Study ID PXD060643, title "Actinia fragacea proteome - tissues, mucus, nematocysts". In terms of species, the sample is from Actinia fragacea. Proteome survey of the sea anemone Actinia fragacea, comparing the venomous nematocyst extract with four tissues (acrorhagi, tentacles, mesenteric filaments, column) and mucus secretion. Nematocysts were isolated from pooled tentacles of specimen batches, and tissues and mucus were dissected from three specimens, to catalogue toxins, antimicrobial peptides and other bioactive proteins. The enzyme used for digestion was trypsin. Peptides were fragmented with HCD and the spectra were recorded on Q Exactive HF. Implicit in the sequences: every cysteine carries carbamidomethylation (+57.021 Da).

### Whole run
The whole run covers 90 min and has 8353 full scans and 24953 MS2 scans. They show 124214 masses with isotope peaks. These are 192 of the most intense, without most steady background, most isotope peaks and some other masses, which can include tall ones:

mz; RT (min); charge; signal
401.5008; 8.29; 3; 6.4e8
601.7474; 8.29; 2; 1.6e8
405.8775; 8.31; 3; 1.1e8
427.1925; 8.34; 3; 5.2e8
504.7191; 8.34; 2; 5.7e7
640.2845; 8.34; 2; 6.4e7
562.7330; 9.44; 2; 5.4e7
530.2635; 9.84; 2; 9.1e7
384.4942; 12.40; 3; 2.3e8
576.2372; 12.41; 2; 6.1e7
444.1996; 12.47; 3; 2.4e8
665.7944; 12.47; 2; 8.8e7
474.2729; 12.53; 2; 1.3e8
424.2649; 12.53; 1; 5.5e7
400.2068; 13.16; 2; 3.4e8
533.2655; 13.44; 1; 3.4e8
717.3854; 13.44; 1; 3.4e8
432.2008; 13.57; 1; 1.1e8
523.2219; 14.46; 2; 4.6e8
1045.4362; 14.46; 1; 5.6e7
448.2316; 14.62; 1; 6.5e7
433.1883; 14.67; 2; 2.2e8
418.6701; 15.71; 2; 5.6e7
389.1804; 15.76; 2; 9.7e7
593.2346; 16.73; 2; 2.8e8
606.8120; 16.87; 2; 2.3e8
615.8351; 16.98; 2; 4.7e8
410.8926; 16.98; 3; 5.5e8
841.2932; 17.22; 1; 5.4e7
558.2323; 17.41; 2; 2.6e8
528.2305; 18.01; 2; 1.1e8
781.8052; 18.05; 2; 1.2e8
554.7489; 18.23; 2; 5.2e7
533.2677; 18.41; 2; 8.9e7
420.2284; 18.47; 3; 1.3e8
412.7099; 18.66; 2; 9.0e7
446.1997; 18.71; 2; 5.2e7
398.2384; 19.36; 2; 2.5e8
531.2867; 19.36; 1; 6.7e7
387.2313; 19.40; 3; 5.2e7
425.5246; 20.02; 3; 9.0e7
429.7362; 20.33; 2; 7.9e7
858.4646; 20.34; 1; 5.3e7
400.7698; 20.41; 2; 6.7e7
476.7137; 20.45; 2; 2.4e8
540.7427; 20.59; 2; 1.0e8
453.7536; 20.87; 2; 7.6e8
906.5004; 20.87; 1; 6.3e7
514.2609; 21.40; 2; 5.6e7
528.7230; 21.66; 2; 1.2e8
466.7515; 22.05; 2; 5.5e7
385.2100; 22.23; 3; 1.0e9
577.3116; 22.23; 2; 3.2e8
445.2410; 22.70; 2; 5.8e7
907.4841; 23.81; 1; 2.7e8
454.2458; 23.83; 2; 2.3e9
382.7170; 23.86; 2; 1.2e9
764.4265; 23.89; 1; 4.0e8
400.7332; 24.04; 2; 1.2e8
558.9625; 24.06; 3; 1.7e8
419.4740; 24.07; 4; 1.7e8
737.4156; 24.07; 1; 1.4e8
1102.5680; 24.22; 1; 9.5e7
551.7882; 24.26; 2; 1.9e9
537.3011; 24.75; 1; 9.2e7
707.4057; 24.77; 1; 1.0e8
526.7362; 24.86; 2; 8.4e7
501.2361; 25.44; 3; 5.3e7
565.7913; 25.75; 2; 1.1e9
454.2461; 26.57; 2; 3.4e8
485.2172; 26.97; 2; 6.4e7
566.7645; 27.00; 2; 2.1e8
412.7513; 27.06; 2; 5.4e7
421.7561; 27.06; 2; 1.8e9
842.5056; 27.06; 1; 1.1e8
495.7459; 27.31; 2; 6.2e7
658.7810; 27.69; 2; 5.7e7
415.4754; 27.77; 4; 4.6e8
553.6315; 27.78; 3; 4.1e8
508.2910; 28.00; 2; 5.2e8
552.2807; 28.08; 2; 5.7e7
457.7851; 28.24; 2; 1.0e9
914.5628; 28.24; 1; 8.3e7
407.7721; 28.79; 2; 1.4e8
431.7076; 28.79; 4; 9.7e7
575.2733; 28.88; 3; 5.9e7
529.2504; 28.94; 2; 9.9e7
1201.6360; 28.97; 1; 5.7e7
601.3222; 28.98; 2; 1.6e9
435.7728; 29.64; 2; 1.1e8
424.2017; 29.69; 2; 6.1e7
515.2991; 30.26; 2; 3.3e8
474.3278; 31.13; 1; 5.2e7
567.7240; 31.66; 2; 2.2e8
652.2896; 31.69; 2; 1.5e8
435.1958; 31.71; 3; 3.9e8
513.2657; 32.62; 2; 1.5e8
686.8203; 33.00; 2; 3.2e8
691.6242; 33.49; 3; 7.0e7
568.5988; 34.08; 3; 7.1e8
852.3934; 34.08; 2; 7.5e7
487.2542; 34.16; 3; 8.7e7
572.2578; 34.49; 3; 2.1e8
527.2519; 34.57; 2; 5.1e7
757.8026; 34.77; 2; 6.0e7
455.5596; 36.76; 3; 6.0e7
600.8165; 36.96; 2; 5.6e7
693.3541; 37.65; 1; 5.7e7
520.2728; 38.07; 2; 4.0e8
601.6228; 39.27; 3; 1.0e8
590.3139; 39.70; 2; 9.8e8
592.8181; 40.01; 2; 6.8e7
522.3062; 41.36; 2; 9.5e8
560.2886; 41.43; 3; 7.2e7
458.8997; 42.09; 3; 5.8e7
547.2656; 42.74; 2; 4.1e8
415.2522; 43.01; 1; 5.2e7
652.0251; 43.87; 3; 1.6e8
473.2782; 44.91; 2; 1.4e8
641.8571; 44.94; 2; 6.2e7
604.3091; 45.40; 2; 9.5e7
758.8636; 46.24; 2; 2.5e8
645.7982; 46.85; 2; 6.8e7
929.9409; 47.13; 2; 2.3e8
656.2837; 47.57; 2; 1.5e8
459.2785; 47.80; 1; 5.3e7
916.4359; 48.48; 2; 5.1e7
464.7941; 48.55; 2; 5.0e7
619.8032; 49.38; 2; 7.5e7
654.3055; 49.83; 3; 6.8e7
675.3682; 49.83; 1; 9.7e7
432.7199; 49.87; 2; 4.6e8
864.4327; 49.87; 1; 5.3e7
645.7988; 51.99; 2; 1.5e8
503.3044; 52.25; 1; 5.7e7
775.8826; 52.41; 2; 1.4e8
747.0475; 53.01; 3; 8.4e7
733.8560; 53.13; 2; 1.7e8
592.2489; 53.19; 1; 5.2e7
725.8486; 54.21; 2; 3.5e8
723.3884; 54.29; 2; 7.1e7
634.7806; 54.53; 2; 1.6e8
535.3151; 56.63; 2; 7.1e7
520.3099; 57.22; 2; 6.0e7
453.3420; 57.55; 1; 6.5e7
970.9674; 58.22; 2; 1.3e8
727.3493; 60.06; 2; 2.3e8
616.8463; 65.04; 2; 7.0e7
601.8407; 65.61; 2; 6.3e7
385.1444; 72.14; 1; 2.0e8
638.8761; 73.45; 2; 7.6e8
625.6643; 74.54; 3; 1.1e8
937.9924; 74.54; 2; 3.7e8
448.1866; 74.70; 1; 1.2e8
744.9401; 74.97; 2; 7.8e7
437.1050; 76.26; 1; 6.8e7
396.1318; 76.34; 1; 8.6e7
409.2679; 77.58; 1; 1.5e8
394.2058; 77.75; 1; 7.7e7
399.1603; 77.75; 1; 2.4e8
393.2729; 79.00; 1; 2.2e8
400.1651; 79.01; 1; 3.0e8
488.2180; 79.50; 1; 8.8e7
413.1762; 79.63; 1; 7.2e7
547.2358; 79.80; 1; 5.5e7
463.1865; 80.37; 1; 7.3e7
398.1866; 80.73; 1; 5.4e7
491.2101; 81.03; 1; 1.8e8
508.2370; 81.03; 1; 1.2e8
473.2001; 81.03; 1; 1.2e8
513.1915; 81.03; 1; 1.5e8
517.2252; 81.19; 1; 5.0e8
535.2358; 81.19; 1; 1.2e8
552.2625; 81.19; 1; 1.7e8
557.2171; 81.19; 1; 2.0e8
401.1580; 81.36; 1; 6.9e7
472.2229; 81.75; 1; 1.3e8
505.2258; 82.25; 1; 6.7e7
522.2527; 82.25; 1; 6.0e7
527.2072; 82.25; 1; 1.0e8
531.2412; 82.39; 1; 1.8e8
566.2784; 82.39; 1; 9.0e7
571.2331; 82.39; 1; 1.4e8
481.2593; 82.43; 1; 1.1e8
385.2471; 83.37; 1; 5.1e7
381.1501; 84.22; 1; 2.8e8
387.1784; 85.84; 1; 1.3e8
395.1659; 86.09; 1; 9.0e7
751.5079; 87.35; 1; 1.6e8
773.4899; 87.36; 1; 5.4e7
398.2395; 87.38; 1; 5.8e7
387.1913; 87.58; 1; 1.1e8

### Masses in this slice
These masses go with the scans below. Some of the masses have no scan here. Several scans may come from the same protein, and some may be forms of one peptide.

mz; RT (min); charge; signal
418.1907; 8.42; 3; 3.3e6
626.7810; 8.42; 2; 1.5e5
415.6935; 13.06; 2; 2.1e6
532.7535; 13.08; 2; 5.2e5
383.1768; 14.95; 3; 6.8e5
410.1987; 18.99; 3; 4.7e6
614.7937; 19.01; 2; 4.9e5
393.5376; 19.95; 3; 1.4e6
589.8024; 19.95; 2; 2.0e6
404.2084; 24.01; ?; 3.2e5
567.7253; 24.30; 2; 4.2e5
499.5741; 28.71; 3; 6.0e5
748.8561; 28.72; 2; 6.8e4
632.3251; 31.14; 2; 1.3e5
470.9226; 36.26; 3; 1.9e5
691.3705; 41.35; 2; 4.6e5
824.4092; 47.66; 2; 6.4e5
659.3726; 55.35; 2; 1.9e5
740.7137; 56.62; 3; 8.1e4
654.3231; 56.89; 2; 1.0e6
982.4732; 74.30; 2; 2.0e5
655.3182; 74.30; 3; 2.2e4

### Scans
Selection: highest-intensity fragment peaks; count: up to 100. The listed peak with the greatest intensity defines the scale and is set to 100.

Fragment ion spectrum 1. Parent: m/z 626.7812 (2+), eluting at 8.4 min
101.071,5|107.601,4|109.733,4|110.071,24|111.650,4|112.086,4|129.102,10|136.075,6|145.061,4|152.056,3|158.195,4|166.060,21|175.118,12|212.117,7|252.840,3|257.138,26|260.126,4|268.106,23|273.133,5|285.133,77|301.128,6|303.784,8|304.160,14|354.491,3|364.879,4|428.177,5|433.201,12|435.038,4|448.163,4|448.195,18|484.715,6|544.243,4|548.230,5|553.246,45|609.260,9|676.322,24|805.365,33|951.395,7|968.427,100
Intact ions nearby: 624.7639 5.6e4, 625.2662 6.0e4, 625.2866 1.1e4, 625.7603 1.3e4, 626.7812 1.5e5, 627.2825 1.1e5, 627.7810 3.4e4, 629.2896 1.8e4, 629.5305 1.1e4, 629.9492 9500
Peptide call: FHYEKDEER
Certainty: very high
Source protein: Uncharacterized protein LOC116290139 (LOC116290139, A0A6P8H980, Actinia tenebrosa)
Peak assignments: 110.071 is immonium H | 112.086 is immonium R-NH3 | 136.075 is immonium Y | 175.118 is y1 | 257.138 is a2 | 273.133 is int(HY-CO) | 285.133 is b2 | 301.128 is int(HY) | 304.160 is y2 | 433.201 is y3 | 448.195 is b3 | 484.715 is y7(2+) | 544.243 is y8-H2O(2+) | 548.230 is y4 | 553.246 is y8(2+) | 676.322 is y5 | 805.365 is y6 | 951.395 is y7-NH3 | 968.427 is y7

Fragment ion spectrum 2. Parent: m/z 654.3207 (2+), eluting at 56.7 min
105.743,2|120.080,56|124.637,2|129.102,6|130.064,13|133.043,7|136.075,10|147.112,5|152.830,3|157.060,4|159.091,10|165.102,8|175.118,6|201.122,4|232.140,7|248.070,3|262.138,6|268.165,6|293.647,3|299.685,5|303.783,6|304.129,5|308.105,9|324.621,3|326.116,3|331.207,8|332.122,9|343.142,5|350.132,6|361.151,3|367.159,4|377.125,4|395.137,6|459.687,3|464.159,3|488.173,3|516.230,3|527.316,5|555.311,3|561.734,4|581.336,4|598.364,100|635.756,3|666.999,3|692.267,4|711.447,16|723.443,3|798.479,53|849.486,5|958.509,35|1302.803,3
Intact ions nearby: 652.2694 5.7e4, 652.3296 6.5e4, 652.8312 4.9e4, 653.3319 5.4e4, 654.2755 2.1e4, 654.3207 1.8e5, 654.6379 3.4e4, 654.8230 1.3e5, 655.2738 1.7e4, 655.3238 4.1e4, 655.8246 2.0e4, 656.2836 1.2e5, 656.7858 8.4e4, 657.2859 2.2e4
Peptide call: unknown

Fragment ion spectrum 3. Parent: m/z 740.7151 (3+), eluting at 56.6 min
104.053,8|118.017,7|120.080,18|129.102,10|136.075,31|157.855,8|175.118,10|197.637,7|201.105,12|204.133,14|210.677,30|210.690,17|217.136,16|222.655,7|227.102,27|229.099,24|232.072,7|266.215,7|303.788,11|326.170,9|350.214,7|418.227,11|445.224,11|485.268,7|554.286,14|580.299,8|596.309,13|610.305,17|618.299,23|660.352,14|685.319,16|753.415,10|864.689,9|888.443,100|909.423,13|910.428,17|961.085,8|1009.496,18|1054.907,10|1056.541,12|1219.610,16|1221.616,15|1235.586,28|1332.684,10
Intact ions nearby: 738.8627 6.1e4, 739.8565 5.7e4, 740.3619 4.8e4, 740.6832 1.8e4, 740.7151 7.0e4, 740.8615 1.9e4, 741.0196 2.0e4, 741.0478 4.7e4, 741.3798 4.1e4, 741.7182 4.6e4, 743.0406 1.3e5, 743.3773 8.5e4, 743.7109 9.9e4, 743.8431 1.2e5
Peptide call: KKQEGLSPMGYLPMLEVDGK
Certainty: high
Source protein: Uncharacterized protein LOC116290139 (LOC116290139, A0A6P8H980, Actinia tenebrosa)
Peak assignments: 104.053 is immonium M | 129.102 is b2(2+) | 136.075 is immonium Y | 201.105 is y4-NH3(2+) | 204.133 is y2 | 229.099 is int(PM) | 418.227 is y4 | 554.286 is b5-NH3 | 610.305 is b11(2+) | 660.352 is y6 | 685.319 is int(PMLEVD) | 753.415 is b7-H2O | 888.443 is y8 | 1056.541 is b10 | 1219.610 is b11 | 1221.616 is y11 | 1332.684 is b12

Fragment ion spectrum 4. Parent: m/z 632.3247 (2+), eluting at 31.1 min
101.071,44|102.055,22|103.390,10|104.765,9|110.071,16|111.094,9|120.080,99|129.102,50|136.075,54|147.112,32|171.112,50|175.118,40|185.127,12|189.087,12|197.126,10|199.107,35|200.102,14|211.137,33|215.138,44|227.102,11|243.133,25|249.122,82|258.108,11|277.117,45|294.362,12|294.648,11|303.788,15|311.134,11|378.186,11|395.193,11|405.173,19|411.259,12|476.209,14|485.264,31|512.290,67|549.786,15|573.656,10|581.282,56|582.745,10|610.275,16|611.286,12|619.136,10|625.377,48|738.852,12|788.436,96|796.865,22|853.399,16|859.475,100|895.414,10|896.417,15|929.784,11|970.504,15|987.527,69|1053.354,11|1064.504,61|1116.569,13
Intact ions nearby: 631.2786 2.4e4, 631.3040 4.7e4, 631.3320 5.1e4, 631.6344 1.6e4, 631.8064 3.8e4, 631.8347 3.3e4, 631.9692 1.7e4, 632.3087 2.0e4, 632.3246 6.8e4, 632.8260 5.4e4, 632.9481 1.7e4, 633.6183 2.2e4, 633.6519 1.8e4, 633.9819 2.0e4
Peptide call: FEQAYLSHIR
Certainty: very high
Source protein: ATP synthase subunit alpha (LOC116299282, A0A6P8ICY6, Actinia tenebrosa)
Peak assignments: 101.071 is immonium Q | 102.055 is immonium E | 110.071 is immonium H | 120.080 is immonium F | 136.075 is immonium Y | 175.118 is y1 | 200.102 is int(QA) | 249.122 is a2 | 258.108 is int(EQ) | 277.117 is b2 | 405.173 is b3 | 476.209 is b4 | 485.264 is y8-H2O(2+) | 512.290 is y4 | 549.786 is y9-H2O(2+) | 625.377 is y5 | 788.436 is y6 | 859.475 is y7 | 970.504 is y8-NH3 | 987.527 is y8 | 1116.569 is y9

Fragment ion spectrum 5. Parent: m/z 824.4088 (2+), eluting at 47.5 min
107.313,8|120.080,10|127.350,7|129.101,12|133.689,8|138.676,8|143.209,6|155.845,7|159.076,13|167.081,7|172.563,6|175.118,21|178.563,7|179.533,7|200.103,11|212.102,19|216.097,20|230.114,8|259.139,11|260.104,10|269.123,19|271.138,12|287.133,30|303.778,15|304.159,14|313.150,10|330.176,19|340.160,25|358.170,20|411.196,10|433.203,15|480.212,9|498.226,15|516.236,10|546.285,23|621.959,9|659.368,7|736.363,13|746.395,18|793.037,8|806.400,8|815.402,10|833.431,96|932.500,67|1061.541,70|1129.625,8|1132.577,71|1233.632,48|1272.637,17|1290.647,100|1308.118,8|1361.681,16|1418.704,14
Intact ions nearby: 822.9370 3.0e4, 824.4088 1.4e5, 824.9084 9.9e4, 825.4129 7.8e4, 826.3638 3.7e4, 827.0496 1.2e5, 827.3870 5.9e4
Peptide call: ASAGAGTAEVSSILEER
Certainty: very high
Source protein: ATP synthase subunit alpha (LOC116299282, A0A6P8ICY6, Actinia tenebrosa)
Peak assignments: 159.076 is b2 | 175.118 is y1 | 200.103 is int(AGA) | 212.102 is b3-H2O | 216.097 is int(SAG) | 230.114 is b3 | 259.139 is a4 | 269.123 is b4-H2O | 287.133 is b4 | 304.159 is y2 | 330.176 is a5 | 340.160 is b5-H2O | 358.170 is b5 | 433.203 is y3 | 498.226 is b7-H2O | 516.236 is b7 | 546.285 is y4 | 659.368 is y5 | 736.363 is y15-H2O(2+) | 746.395 is y6 | 815.402 is precursor-H2O(2+) | 833.431 is y7 | 932.500 is y8 | 1061.541 is y9 | 1132.577 is y10 | 1233.632 is y11 | 1272.637 is y12-H2O | 1290.647 is y12 | 1361.681 is y13 | 1418.704 is y14

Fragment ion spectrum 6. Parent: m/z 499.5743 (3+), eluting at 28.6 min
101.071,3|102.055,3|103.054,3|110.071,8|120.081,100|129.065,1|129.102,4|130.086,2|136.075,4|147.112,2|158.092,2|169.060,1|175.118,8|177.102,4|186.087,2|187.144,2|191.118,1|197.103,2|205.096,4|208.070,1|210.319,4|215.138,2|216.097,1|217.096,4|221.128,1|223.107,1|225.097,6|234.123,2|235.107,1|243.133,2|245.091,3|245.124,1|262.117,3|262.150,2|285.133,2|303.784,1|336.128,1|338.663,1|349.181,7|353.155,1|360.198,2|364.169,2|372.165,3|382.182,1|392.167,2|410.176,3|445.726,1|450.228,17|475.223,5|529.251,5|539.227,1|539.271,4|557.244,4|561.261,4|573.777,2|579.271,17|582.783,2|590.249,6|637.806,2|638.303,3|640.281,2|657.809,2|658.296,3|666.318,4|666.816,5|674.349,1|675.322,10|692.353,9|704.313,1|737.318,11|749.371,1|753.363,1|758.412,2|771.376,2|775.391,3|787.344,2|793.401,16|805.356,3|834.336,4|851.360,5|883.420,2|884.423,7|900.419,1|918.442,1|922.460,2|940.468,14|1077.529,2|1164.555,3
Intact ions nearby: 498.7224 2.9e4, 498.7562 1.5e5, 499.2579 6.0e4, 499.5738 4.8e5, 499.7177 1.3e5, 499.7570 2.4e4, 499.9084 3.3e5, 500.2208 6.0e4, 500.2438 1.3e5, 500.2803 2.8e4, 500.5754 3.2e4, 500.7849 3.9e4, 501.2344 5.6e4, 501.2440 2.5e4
Peptide call: FGQSHFTLETSSR
Certainty: very high
Source protein: Coactosin-like protein (LOC116291949, A0A6P8HQV9, Actinia tenebrosa)
Peak assignments: 101.071 is immonium Q | 102.055 is immonium E | 110.071 is immonium H | 120.081 is immonium F | 158.092 is y1-NH3 | 175.118 is y1 | 177.102 is a2 | 186.087 is int(GQ) | 187.144 is int(TL-CO) | 197.103 is int(SH-CO) | 205.096 is b2 | 215.138 is int(TL) | 216.097 is int(QS) | 225.097 is int(SH) | 243.133 is int(LE) | 245.124 is y2-NH3 | 262.150 is y2 | 285.133 is int(HF) | 349.181 is y3 | 353.155 is int(QSH) | 372.165 is int(SHF) | 410.176 is int(GQSH) | 450.228 is y4 | 529.251 is a5 | 539.271 is y9(2+) | 557.244 is b5 | 561.261 is y5-H2O | 573.777 is y10-H2O(2+) | 579.271 is y5 | 582.783 is y10(2+) | 637.806 is y11-H2O(2+) | 638.303 is y11-NH3(2+) | 666.318 is y12-H2O(2+) | 666.816 is y12-NH3(2+) | 674.349 is y6-H2O | 675.322 is y12(2+) | 692.353 is y6 | 704.313 is b6 | 775.391 is y7-H2O | 787.344 is b7-H2O | 793.401 is y7 | 805.356 is b7 | 918.442 is b8 | 922.460 is y8-H2O | 940.468 is y8 | 1077.529 is y9 | 1164.555 is y10

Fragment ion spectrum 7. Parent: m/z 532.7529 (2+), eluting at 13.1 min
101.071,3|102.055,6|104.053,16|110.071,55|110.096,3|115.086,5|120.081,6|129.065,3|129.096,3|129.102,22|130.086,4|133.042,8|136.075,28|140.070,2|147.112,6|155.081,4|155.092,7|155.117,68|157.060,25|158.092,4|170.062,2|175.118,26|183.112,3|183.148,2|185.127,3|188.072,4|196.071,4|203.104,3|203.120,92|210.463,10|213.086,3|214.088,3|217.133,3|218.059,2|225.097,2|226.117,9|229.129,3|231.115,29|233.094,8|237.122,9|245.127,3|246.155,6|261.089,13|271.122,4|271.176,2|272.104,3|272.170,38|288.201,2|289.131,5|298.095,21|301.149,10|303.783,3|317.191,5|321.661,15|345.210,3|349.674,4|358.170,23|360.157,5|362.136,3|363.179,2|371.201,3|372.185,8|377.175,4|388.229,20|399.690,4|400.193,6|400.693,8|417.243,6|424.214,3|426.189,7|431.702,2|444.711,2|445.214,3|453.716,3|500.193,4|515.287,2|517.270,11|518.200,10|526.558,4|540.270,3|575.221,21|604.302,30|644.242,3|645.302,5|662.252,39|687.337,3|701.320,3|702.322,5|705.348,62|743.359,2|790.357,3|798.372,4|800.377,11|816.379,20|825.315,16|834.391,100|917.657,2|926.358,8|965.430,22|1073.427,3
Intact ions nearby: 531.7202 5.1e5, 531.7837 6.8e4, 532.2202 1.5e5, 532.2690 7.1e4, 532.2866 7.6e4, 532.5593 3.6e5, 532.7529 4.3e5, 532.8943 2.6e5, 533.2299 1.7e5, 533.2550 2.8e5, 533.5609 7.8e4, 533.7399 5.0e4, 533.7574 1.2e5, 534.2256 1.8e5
Peptide call: VMETSEAAAR
Certainty: very high
Source protein: Coactosin-like protein (LOC116291949, A0A6P8HQV9, Actinia tenebrosa)
Peak assignments: 102.055 is immonium E | 104.053 is immonium M | 158.092 is y1-NH3 | 175.118 is y1 | 203.120 is a2 | 229.129 is y2-NH3 | 231.115 is b2 | 246.155 is y2 | 317.191 is y3 | 360.157 is b3 | 362.136 is int(MET) | 371.201 is y4-NH3 | 388.229 is y4 | 517.270 is y5 | 604.302 is y6 | 687.337 is y7-H2O | 705.348 is y7 | 816.379 is y8-H2O | 834.391 is y8 | 965.430 is y9

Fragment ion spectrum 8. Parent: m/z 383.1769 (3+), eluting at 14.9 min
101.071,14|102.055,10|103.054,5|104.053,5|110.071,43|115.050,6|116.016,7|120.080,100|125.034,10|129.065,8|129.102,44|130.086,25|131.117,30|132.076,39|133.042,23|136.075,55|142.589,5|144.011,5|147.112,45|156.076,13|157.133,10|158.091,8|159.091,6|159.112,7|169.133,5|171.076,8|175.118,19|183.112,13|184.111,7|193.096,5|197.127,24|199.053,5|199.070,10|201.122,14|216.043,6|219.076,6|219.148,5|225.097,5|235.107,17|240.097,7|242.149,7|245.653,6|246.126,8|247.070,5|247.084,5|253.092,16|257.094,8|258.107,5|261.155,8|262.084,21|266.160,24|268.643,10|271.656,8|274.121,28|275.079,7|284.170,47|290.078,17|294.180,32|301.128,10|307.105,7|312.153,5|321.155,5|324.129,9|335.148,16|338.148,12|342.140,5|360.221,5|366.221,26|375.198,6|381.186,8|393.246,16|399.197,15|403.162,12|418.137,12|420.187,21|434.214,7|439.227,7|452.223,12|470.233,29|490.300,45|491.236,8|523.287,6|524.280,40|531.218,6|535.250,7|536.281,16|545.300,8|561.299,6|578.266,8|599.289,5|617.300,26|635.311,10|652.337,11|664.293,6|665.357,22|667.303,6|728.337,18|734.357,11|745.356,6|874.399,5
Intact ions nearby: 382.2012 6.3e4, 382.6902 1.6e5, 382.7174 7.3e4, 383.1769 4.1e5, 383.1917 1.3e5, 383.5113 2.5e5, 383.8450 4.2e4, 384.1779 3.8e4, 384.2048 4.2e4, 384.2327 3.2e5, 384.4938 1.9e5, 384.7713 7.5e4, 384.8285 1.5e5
Peptide call: LCEQFADHK
Certainty: very high
Source protein: Uncharacterized protein LOC116298724 (LOC116298724, A0A6P8IBY6, Actinia tenebrosa)
Peak assignments: 101.071 is immonium Q | 102.055 is immonium E | 110.071 is immonium H | 120.080 is immonium F | 129.102 is y1-H2O | 130.086 is y1-NH3 | 133.042 is immonium C(cam) | 142.589 is y2(2+) | 147.112 is y1 | 246.126 is a2 | 266.160 is y2-H2O | 274.121 is b2 | 284.170 is y2 | 324.129 is int(ADH) | 381.186 is y3-H2O | 399.197 is y3 | 403.162 is b3 | 418.137 is int(CEQ) | 452.223 is y4-H2O | 470.233 is y4 | 531.218 is b4 | 599.289 is y5-H2O | 617.300 is y5 | 728.337 is y6-NH3 | 745.356 is y6 | 874.399 is y7

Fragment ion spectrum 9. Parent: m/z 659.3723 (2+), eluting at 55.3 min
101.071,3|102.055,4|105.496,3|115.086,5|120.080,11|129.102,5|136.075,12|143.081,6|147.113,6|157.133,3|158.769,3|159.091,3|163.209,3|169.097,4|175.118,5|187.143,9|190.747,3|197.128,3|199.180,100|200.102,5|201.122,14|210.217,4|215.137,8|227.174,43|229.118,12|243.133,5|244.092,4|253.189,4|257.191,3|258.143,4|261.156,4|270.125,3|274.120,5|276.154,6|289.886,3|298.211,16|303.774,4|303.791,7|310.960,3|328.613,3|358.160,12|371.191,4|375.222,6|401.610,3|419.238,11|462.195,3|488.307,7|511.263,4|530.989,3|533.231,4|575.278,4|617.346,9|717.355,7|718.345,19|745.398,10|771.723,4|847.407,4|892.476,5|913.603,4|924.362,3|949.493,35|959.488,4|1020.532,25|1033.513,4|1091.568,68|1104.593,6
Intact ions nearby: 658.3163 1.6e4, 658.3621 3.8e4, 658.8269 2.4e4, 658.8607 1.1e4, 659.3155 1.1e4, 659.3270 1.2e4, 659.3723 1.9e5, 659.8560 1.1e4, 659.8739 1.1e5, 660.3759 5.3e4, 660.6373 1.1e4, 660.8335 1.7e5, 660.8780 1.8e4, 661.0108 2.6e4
Peptide call: LIAAGFQELVEK
Certainty: very high
Source protein: Aspartyl aminopeptidase (LOC116295452, A0A6P8HRV8, Actinia tenebrosa)
Peak assignments: 101.071 is immonium Q | 102.055 is immonium E | 115.086 is int(AA-CO) | 120.080 is immonium F | 129.102 is y1-H2O | 143.081 is int(AA) | 147.113 is y1 | 199.180 is a2 | 200.102 is int(AAG) | 201.122 is int(VE-CO) | 215.137 is int(EL-CO) | 227.174 is b2 | 229.118 is int(VE) | 243.133 is int(EL) | 258.143 is y2-H2O | 276.154 is y2 | 298.211 is b3 | 371.191 is int(QEL) | 375.222 is y3 | 462.195 is int(GFQE) | 488.307 is y4 | 617.346 is y5 | 745.398 is y6 | 892.476 is y7 | 949.493 is y8 | 1020.532 is y9 | 1091.568 is y10

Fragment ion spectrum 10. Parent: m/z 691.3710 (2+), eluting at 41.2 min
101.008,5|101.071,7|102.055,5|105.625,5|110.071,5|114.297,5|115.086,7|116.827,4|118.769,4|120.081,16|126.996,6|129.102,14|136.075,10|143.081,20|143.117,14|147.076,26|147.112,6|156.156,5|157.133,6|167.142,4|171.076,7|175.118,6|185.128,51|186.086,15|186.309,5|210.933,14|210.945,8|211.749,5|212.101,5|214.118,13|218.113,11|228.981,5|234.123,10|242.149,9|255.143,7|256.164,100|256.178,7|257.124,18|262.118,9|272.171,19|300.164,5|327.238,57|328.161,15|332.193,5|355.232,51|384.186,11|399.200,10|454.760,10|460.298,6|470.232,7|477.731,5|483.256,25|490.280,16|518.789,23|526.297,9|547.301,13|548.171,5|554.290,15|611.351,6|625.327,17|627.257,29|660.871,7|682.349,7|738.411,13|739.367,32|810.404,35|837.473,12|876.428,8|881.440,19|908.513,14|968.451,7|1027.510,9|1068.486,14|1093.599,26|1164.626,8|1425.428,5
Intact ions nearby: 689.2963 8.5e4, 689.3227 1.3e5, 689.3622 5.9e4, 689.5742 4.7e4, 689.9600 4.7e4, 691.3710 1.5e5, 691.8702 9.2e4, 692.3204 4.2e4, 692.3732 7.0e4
Peptide call: LAAVPTGGAVAAGGAAAG
Certainty: very high
Source protein: Large ribosomal subunit protein P2 (LOC116290375, A0A6P8HDX6, Actinia tenebrosa)
Peak assignments: 147.076 is y2 | 157.133 is a2 | 185.128 is b2 | 186.086 is int(GGA) | 214.118 is int(AAA) | 218.113 is y3 | 242.149 is int(AAV) | 256.164 is b3 | 257.124 is int(AAGG) | 327.238 is a4 | 355.232 is b4 | 384.186 is int(PTGGA) | 483.256 is int(PTGGAV) | 738.411 is b9 | 837.473 is b10 | 908.513 is b11 | 1027.510 is y14 | 1093.599 is b14 | 1164.626 is b15

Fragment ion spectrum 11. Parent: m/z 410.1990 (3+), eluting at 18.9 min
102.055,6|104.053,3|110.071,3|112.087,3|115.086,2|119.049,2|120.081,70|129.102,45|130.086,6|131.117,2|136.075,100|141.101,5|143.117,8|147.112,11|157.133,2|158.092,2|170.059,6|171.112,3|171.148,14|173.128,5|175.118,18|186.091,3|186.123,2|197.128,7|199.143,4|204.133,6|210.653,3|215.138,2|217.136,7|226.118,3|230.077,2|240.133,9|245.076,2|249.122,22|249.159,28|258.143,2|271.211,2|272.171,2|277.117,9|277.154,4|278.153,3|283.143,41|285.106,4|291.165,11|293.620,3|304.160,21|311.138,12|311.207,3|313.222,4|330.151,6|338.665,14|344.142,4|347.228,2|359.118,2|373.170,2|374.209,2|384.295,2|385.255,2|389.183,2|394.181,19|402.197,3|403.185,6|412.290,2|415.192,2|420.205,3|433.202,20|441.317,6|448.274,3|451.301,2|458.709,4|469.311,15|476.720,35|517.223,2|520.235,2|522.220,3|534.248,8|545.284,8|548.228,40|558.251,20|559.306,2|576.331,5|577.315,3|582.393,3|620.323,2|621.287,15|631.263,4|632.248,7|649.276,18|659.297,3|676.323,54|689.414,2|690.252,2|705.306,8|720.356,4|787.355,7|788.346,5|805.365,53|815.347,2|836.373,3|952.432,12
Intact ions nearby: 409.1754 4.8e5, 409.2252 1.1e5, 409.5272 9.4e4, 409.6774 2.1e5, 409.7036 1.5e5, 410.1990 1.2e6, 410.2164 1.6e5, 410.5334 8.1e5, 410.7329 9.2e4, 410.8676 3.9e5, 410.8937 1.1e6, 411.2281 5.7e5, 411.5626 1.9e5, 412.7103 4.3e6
Peptide call: IYFEKDEER
Certainty: very high
Source protein: Uncharacterized protein LOC116290139 (LOC116290139, A0A6P8H980, Actinia tenebrosa)
Peak assignments: 102.055 is immonium E | 112.087 is immonium R-NH3 | 120.081 is immonium F | 136.075 is immonium Y | 158.092 is y1-NH3 | 175.118 is y1 | 240.133 is int(EK-H2O) | 245.076 is int(DE) | 249.122 is int(FE-CO) | 249.159 is a2 | 258.143 is int(EK) | 277.117 is int(FE) | 277.154 is b2 | 283.143 is int(YF-CO) | 304.160 is y2 | 311.138 is int(YF) | 330.151 is y5-NH3(2+) | 338.665 is y5(2+) | 373.170 is int(EKD) | 394.181 is y6-H2O(2+) | 403.185 is y6(2+) | 415.192 is y3-H2O | 433.202 is y3 | 476.720 is y7(2+) | 520.235 is int(FEKD) | 548.228 is y4 | 558.251 is y8(2+) | 659.297 is y5-NH3 | 676.323 is y5 | 787.355 is y6-H2O | 805.365 is y6 | 952.432 is y7

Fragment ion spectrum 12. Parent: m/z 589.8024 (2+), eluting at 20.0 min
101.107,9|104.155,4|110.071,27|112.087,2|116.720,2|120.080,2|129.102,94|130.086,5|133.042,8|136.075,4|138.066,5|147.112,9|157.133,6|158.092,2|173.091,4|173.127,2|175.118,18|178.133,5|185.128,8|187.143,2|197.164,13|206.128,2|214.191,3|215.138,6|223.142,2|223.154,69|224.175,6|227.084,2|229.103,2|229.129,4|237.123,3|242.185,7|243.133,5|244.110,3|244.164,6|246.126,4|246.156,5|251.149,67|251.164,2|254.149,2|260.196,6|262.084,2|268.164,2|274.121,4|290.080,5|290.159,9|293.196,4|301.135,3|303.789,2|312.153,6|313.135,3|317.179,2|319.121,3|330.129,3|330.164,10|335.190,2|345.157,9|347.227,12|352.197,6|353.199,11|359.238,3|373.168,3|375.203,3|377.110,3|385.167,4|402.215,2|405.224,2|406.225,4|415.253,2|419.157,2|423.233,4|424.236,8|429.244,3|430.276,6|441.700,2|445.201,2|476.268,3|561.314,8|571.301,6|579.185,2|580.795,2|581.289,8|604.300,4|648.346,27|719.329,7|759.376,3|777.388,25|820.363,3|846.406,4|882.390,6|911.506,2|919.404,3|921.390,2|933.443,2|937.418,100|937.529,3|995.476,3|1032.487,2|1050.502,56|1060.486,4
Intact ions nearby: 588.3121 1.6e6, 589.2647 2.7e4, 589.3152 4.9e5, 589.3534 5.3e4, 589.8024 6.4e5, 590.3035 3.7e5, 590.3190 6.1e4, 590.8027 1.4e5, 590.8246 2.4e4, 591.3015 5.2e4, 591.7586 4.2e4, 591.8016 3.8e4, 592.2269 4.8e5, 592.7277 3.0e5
Peptide call: KLCESMAIAR
Certainty: very high
Source protein: Uncharacterized protein LOC116290139 (LOC116290139, A0A6P8H980, Actinia tenebrosa)
Peak assignments: 101.107 is a1 | 112.087 is immonium R-NH3 | 133.042 is immonium C(cam) | 158.092 is y1-NH3 | 175.118 is y1 | 214.191 is a2 | 224.175 is b2-H2O | 229.129 is y2-NH3 | 242.185 is b2 | 246.156 is y2 | 301.135 is b5-NH3(2+) | 359.238 is y3 | 377.110 is int(CES) | 402.215 is b3 | 419.157 is int(ESMA) | 430.276 is y4 | 561.314 is y5 | 580.795 is precursor-H2O(2+) | 581.289 is precursor-NH3(2+) | 648.346 is y6 | 759.376 is y7-H2O | 777.388 is y7 | 820.363 is b7 | 919.404 is y8-H2O | 933.443 is b8 | 937.418 is y8 | 1032.487 is y9-H2O | 1050.502 is y9

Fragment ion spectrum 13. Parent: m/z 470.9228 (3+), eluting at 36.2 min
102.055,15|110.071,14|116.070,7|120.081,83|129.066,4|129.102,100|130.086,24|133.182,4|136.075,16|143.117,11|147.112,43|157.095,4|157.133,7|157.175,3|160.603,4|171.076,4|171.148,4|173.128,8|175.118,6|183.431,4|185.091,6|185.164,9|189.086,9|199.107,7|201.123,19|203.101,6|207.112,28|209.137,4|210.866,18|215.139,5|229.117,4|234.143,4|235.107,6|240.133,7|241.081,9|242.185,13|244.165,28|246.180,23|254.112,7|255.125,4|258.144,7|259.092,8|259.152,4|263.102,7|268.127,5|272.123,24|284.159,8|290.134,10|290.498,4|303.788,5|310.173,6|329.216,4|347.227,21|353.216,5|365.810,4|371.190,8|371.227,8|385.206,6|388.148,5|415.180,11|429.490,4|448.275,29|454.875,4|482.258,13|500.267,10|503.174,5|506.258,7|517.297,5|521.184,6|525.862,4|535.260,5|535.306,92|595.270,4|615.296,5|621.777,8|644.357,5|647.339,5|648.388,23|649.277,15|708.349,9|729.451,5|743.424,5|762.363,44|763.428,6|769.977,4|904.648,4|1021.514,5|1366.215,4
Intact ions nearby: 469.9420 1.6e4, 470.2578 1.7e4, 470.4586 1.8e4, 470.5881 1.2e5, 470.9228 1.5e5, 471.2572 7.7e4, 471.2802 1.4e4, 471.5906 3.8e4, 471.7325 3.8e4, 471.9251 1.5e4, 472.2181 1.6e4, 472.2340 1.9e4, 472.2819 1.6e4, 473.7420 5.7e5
Peptide call: LKEEFDLSTTVK as its M+1 isotope
Certainty: very high
Source protein: Coactosin-like protein (LOC116291949, A0A6P8HQV9, Actinia tenebrosa)
Peak assignments: 102.055 is immonium E | 120.081 is immonium F | 129.102 is y1-H2O | 130.086 is y1-NH3 | 147.112 is y1 | 171.076 is int(ST-H2O) | 173.128 is int(LS-CO) | 185.091 is int(TT-H2O) | 189.086 is int(ST) | 201.123 is int(LS) | 203.101 is int(TT) | 229.117 is int(DL) | 235.107 is int(FD-CO) | 240.133 is int(KE-H2O) | 241.081 is int(EE-H2O) | 242.185 is b2 | 246.180 is y2 | 258.144 is int(KE) | 259.092 is int(EE) | 259.152 is y5-H2O(2+) | 263.102 is int(FD) | 272.123 is int(STT-H2O) | 290.134 is int(STT) | 329.216 is y3-H2O | 347.227 is y3 | 353.216 is b3-H2O | 371.227 is b3 | 448.275 is y4 | 482.258 is b4-H2O | 500.267 is b4 | 517.297 is y5-H2O | 521.184 is int(EEFD) | 535.306 is y5 | 647.339 is b5 | 648.388 is y6 | 762.363 is b6 | 1021.514 is y9-H2O

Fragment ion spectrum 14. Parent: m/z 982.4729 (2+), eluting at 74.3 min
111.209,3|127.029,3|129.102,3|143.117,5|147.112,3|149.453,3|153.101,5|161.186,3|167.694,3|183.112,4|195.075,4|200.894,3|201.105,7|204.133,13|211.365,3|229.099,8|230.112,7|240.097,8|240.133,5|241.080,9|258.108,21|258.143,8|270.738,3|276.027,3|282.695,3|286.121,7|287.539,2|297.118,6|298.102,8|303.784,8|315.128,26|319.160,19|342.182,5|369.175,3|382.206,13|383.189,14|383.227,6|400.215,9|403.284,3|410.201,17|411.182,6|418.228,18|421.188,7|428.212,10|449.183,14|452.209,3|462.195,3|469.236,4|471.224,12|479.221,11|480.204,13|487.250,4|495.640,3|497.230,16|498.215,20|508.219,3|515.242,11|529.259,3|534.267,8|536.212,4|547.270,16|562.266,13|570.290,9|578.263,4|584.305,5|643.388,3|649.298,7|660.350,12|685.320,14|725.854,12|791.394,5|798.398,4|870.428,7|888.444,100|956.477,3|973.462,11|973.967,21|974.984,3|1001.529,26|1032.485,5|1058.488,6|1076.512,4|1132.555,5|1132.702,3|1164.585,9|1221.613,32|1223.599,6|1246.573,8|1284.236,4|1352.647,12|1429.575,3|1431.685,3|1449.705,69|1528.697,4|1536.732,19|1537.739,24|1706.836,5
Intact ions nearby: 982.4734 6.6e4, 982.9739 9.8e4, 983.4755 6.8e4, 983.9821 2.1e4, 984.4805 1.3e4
Against scan 3, this peptide measures about 256.19 Da lighter. The peaks in common include that scan's y2, y4, y6, y8 and y11. Shifted by that mass: scan 3's b12 to 1076.512 (b10 here).
Peptide call: QEGLSPMGYLPMLEVDGK
Certainty: very high
Source protein: Uncharacterized protein LOC116290139 (LOC116290139, A0A6P8H980, Actinia tenebrosa)
Peak assignments: 129.102 is y1-H2O | 147.112 is y1 | 201.105 is int(PM-CO) | 204.133 is y2 | 229.099 is int(PM) | 230.112 is a2 | 240.097 is b2-H2O | 240.133 is int(GLS-H2O) | 241.080 is b2-NH3 | 258.108 is b2 | 258.143 is int(GLS) | 286.121 is int(PMG) | 297.118 is b3-H2O | 298.102 is b3-NH3 | 315.128 is b3 | 319.160 is y3 | 342.182 is int(LPM) | 400.215 is y4-H2O | 410.201 is b4-H2O | 411.182 is b4-NH3 | 418.228 is y4 | 428.212 is b4 | 449.183 is int(PMGY) | 471.224 is int(PMLE) | 487.250 is a5 | 497.230 is b5-H2O | 498.215 is b5-NH3 | 515.242 is b5 | 529.259 is y5-H2O | 547.270 is y5 | 562.266 is int(PMGYL) | 570.290 is int(PMLEV) | 660.350 is y6 | 685.320 is int(PMLEVD) | 791.394 is y7 | 870.428 is y8-H2O | 888.444 is y8 | 973.462 is precursor-H2O(2+) | 973.967 is precursor-NH3(2+) | 1001.529 is y9 | 1058.488 is b10-H2O | 1076.512 is b10 | 1164.585 is y10 | 1221.613 is y11 | 1352.647 is y12 | 1431.685 is y13-H2O | 1449.705 is y13 | 1528.697 is b14-H2O | 1536.732 is y14 | 1537.739 is y14 13C | 1706.836 is y16

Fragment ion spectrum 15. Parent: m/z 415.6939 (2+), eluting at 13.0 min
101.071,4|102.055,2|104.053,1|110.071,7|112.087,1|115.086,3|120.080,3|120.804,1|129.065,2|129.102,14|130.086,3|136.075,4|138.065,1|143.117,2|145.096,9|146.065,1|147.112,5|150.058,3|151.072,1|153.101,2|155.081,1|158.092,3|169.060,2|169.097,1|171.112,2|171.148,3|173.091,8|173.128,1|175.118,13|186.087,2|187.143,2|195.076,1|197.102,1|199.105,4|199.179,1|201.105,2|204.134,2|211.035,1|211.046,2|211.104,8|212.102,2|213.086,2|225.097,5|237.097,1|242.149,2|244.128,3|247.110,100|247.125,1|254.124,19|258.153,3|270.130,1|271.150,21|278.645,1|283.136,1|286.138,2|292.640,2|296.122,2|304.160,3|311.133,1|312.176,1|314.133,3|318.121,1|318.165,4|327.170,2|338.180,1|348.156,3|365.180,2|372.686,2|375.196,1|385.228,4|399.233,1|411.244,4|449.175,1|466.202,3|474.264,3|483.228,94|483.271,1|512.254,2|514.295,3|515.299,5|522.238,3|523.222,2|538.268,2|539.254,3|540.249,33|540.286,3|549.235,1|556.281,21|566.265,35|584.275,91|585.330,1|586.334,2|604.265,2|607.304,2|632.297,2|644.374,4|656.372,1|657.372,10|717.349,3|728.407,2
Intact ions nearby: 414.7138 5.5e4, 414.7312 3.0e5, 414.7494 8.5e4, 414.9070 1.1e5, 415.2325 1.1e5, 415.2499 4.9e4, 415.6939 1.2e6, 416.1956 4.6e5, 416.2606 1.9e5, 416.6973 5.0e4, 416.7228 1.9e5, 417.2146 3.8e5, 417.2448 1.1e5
Peptide call: NRPDTPM
Certainty: moderate
Source protein: Uncharacterized protein LOC116290139 (LOC116290139, A0A6P8H980, Actinia tenebrosa), if the peptide is right
Peak assignments: 104.053 is immonium M | 112.087 is immonium R-NH3 | 150.058 is y1 | 171.112 is int(TP-CO) | 199.105 is int(TP) | 213.086 is int(PD) | 247.110 is y2 | 254.124 is b2-NH3 | 271.150 is b2 | 292.640 is b5(2+) | 296.122 is int(PDT-H2O) | 314.133 is int(PDT) | 348.156 is y3 | 466.202 is b4-NH3 | 483.228 is b4 | 556.281 is a5 | 566.265 is b5-H2O | 584.275 is b5

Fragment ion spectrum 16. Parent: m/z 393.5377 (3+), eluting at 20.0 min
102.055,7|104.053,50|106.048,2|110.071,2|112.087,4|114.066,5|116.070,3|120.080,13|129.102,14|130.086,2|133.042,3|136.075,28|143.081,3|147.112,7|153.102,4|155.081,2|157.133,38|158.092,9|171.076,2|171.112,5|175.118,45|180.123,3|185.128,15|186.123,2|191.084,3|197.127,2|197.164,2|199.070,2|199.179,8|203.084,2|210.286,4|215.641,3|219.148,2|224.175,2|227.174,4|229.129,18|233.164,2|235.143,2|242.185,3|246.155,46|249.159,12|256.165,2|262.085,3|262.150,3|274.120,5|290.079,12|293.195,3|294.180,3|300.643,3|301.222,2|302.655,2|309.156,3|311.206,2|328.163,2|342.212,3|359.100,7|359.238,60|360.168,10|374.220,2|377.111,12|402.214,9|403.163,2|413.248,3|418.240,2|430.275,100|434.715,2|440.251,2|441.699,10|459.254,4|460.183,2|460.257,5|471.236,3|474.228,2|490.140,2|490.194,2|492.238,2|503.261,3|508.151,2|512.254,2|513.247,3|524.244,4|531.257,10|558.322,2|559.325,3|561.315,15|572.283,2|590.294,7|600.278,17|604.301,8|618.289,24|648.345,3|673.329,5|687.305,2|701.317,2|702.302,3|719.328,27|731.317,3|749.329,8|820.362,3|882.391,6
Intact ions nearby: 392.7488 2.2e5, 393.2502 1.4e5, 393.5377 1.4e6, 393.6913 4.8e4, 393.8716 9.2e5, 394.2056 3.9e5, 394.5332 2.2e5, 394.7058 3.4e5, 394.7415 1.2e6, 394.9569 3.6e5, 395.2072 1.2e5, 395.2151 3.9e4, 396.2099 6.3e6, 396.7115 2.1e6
The same neutral mass as scan 12, in a different charge state and at about the same time. Shared peaks include scan 12's b3, b7, y1, y2, y3, y4, y5 and y6.
Peptide call: KLCESMAIAR
Certainty: very high
Source protein: Uncharacterized protein LOC116290139 (LOC116290139, A0A6P8H980, Actinia tenebrosa)
Peak assignments: 102.055 is immonium E | 104.053 is immonium M | 112.087 is immonium R-NH3 | 133.042 is immonium C(cam) | 157.133 is int(AI-CO) | 158.092 is y1-NH3 | 175.118 is y1 | 180.123 is y3(2+) | 185.128 is int(AI) | 203.084 is int(MA) | 215.641 is y4(2+) | 224.175 is b2-H2O | 229.129 is y2-NH3 | 242.185 is b2 | 246.155 is y2 | 256.165 is int(AIA) | 262.085 is int(CE-CO) | 274.120 is int(LC) | 290.079 is int(CE) | 300.643 is b5-H2O(2+) | 342.212 is y3-NH3 | 359.100 is int(CES-H2O) | 359.238 is y3 | 374.220 is a3 | 377.111 is int(CES) | 402.214 is b3 | 403.163 is int(LCE) | 413.248 is y4-NH3 | 430.275 is y4 | 490.194 is int(LCES) | 503.261 is a4 | 508.151 is int(CESM) | 513.247 is b4-H2O | 531.257 is b4 | 561.315 is y5 | 590.294 is a5 | 600.278 is b5-H2O | 618.289 is b5 | 648.345 is y6 | 731.317 is b6-H2O | 749.329 is b6 | 820.362 is b7

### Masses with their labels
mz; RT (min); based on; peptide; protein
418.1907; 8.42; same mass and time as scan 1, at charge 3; FHYEKDEER; Uncharacterized protein LOC116290139 (A0A6P8H980)
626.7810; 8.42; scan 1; FHYEKDEER; Uncharacterized protein LOC116290139 (A0A6P8H980)
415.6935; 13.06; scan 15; NRPDTPM (uncertain); Uncharacterized protein LOC116290139 (A0A6P8H980), if the peptide is right
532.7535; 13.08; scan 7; VMETSEAAAR; Coactosin-like protein (A0A6P8HQV9)
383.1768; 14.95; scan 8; LCEQFADHK; Uncharacterized protein LOC116298724 (A0A6P8IBY6)
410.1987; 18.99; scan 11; IYFEKDEER; Uncharacterized protein LOC116290139 (A0A6P8H980)
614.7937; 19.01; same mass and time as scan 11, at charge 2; IYFEKDEER; Uncharacterized protein LOC116290139 (A0A6P8H980)
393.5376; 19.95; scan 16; KLCESMAIAR; Uncharacterized protein LOC116290139 (A0A6P8H980)
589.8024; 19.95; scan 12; KLCESMAIAR; Uncharacterized protein LOC116290139 (A0A6P8H980)
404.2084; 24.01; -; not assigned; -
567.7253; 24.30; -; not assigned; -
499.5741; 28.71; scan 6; FGQSHFTLETSSR; Coactosin-like protein (A0A6P8HQV9)
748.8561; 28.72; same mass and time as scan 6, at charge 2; FGQSHFTLETSSR; Coactosin-like protein (A0A6P8HQV9)
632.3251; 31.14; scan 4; FEQAYLSHIR; ATP synthase subunit alpha (A0A6P8ICY6)
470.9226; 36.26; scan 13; LKEEFDLSTTVK as its M+1 isotope; Coactosin-like protein (A0A6P8HQV9)
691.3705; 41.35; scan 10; LAAVPTGGAVAAGGAAAG; Large ribosomal subunit protein P2 (A0A6P8HDX6)
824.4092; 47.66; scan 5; ASAGAGTAEVSSILEER; ATP synthase subunit alpha (A0A6P8ICY6)
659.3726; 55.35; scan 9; LIAAGFQELVEK; Aspartyl aminopeptidase (A0A6P8HRV8)
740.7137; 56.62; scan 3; KKQEGLSPMGYLPMLEVDGK; Uncharacterized protein LOC116290139 (A0A6P8H980)
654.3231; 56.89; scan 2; not assigned; -
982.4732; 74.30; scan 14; QEGLSPMGYLPMLEVDGK; Uncharacterized protein LOC116290139 (A0A6P8H980)
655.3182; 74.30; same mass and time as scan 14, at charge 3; QEGLSPMGYLPMLEVDGK; Uncharacterized protein LOC116290139 (A0A6P8H980)

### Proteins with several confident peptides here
- Scans 1, 3, 11, 12, 14 and 16: 5 peptides of Uncharacterized protein LOC116290139 (LOC116290139, A0A6P8H980, Actinia tenebrosa). These scans cover residues 107-115, 268-297 and 333-341 of its 430 residues. Scan 15 may belong here too.
- Scans 4 and 5: 2 peptides of ATP synthase subunit alpha (LOC116299282, A0A6P8ICY6, Actinia tenebrosa). These scans cover residues 44-60 and 509-518 of its 554 residues.
- Scans 6, 7 and 13: 3 peptides of Coactosin-like protein (LOC116291949, A0A6P8HQV9, Actinia tenebrosa). These scans cover residues 71-82, 112-124 and 146-155 of its 326 residues.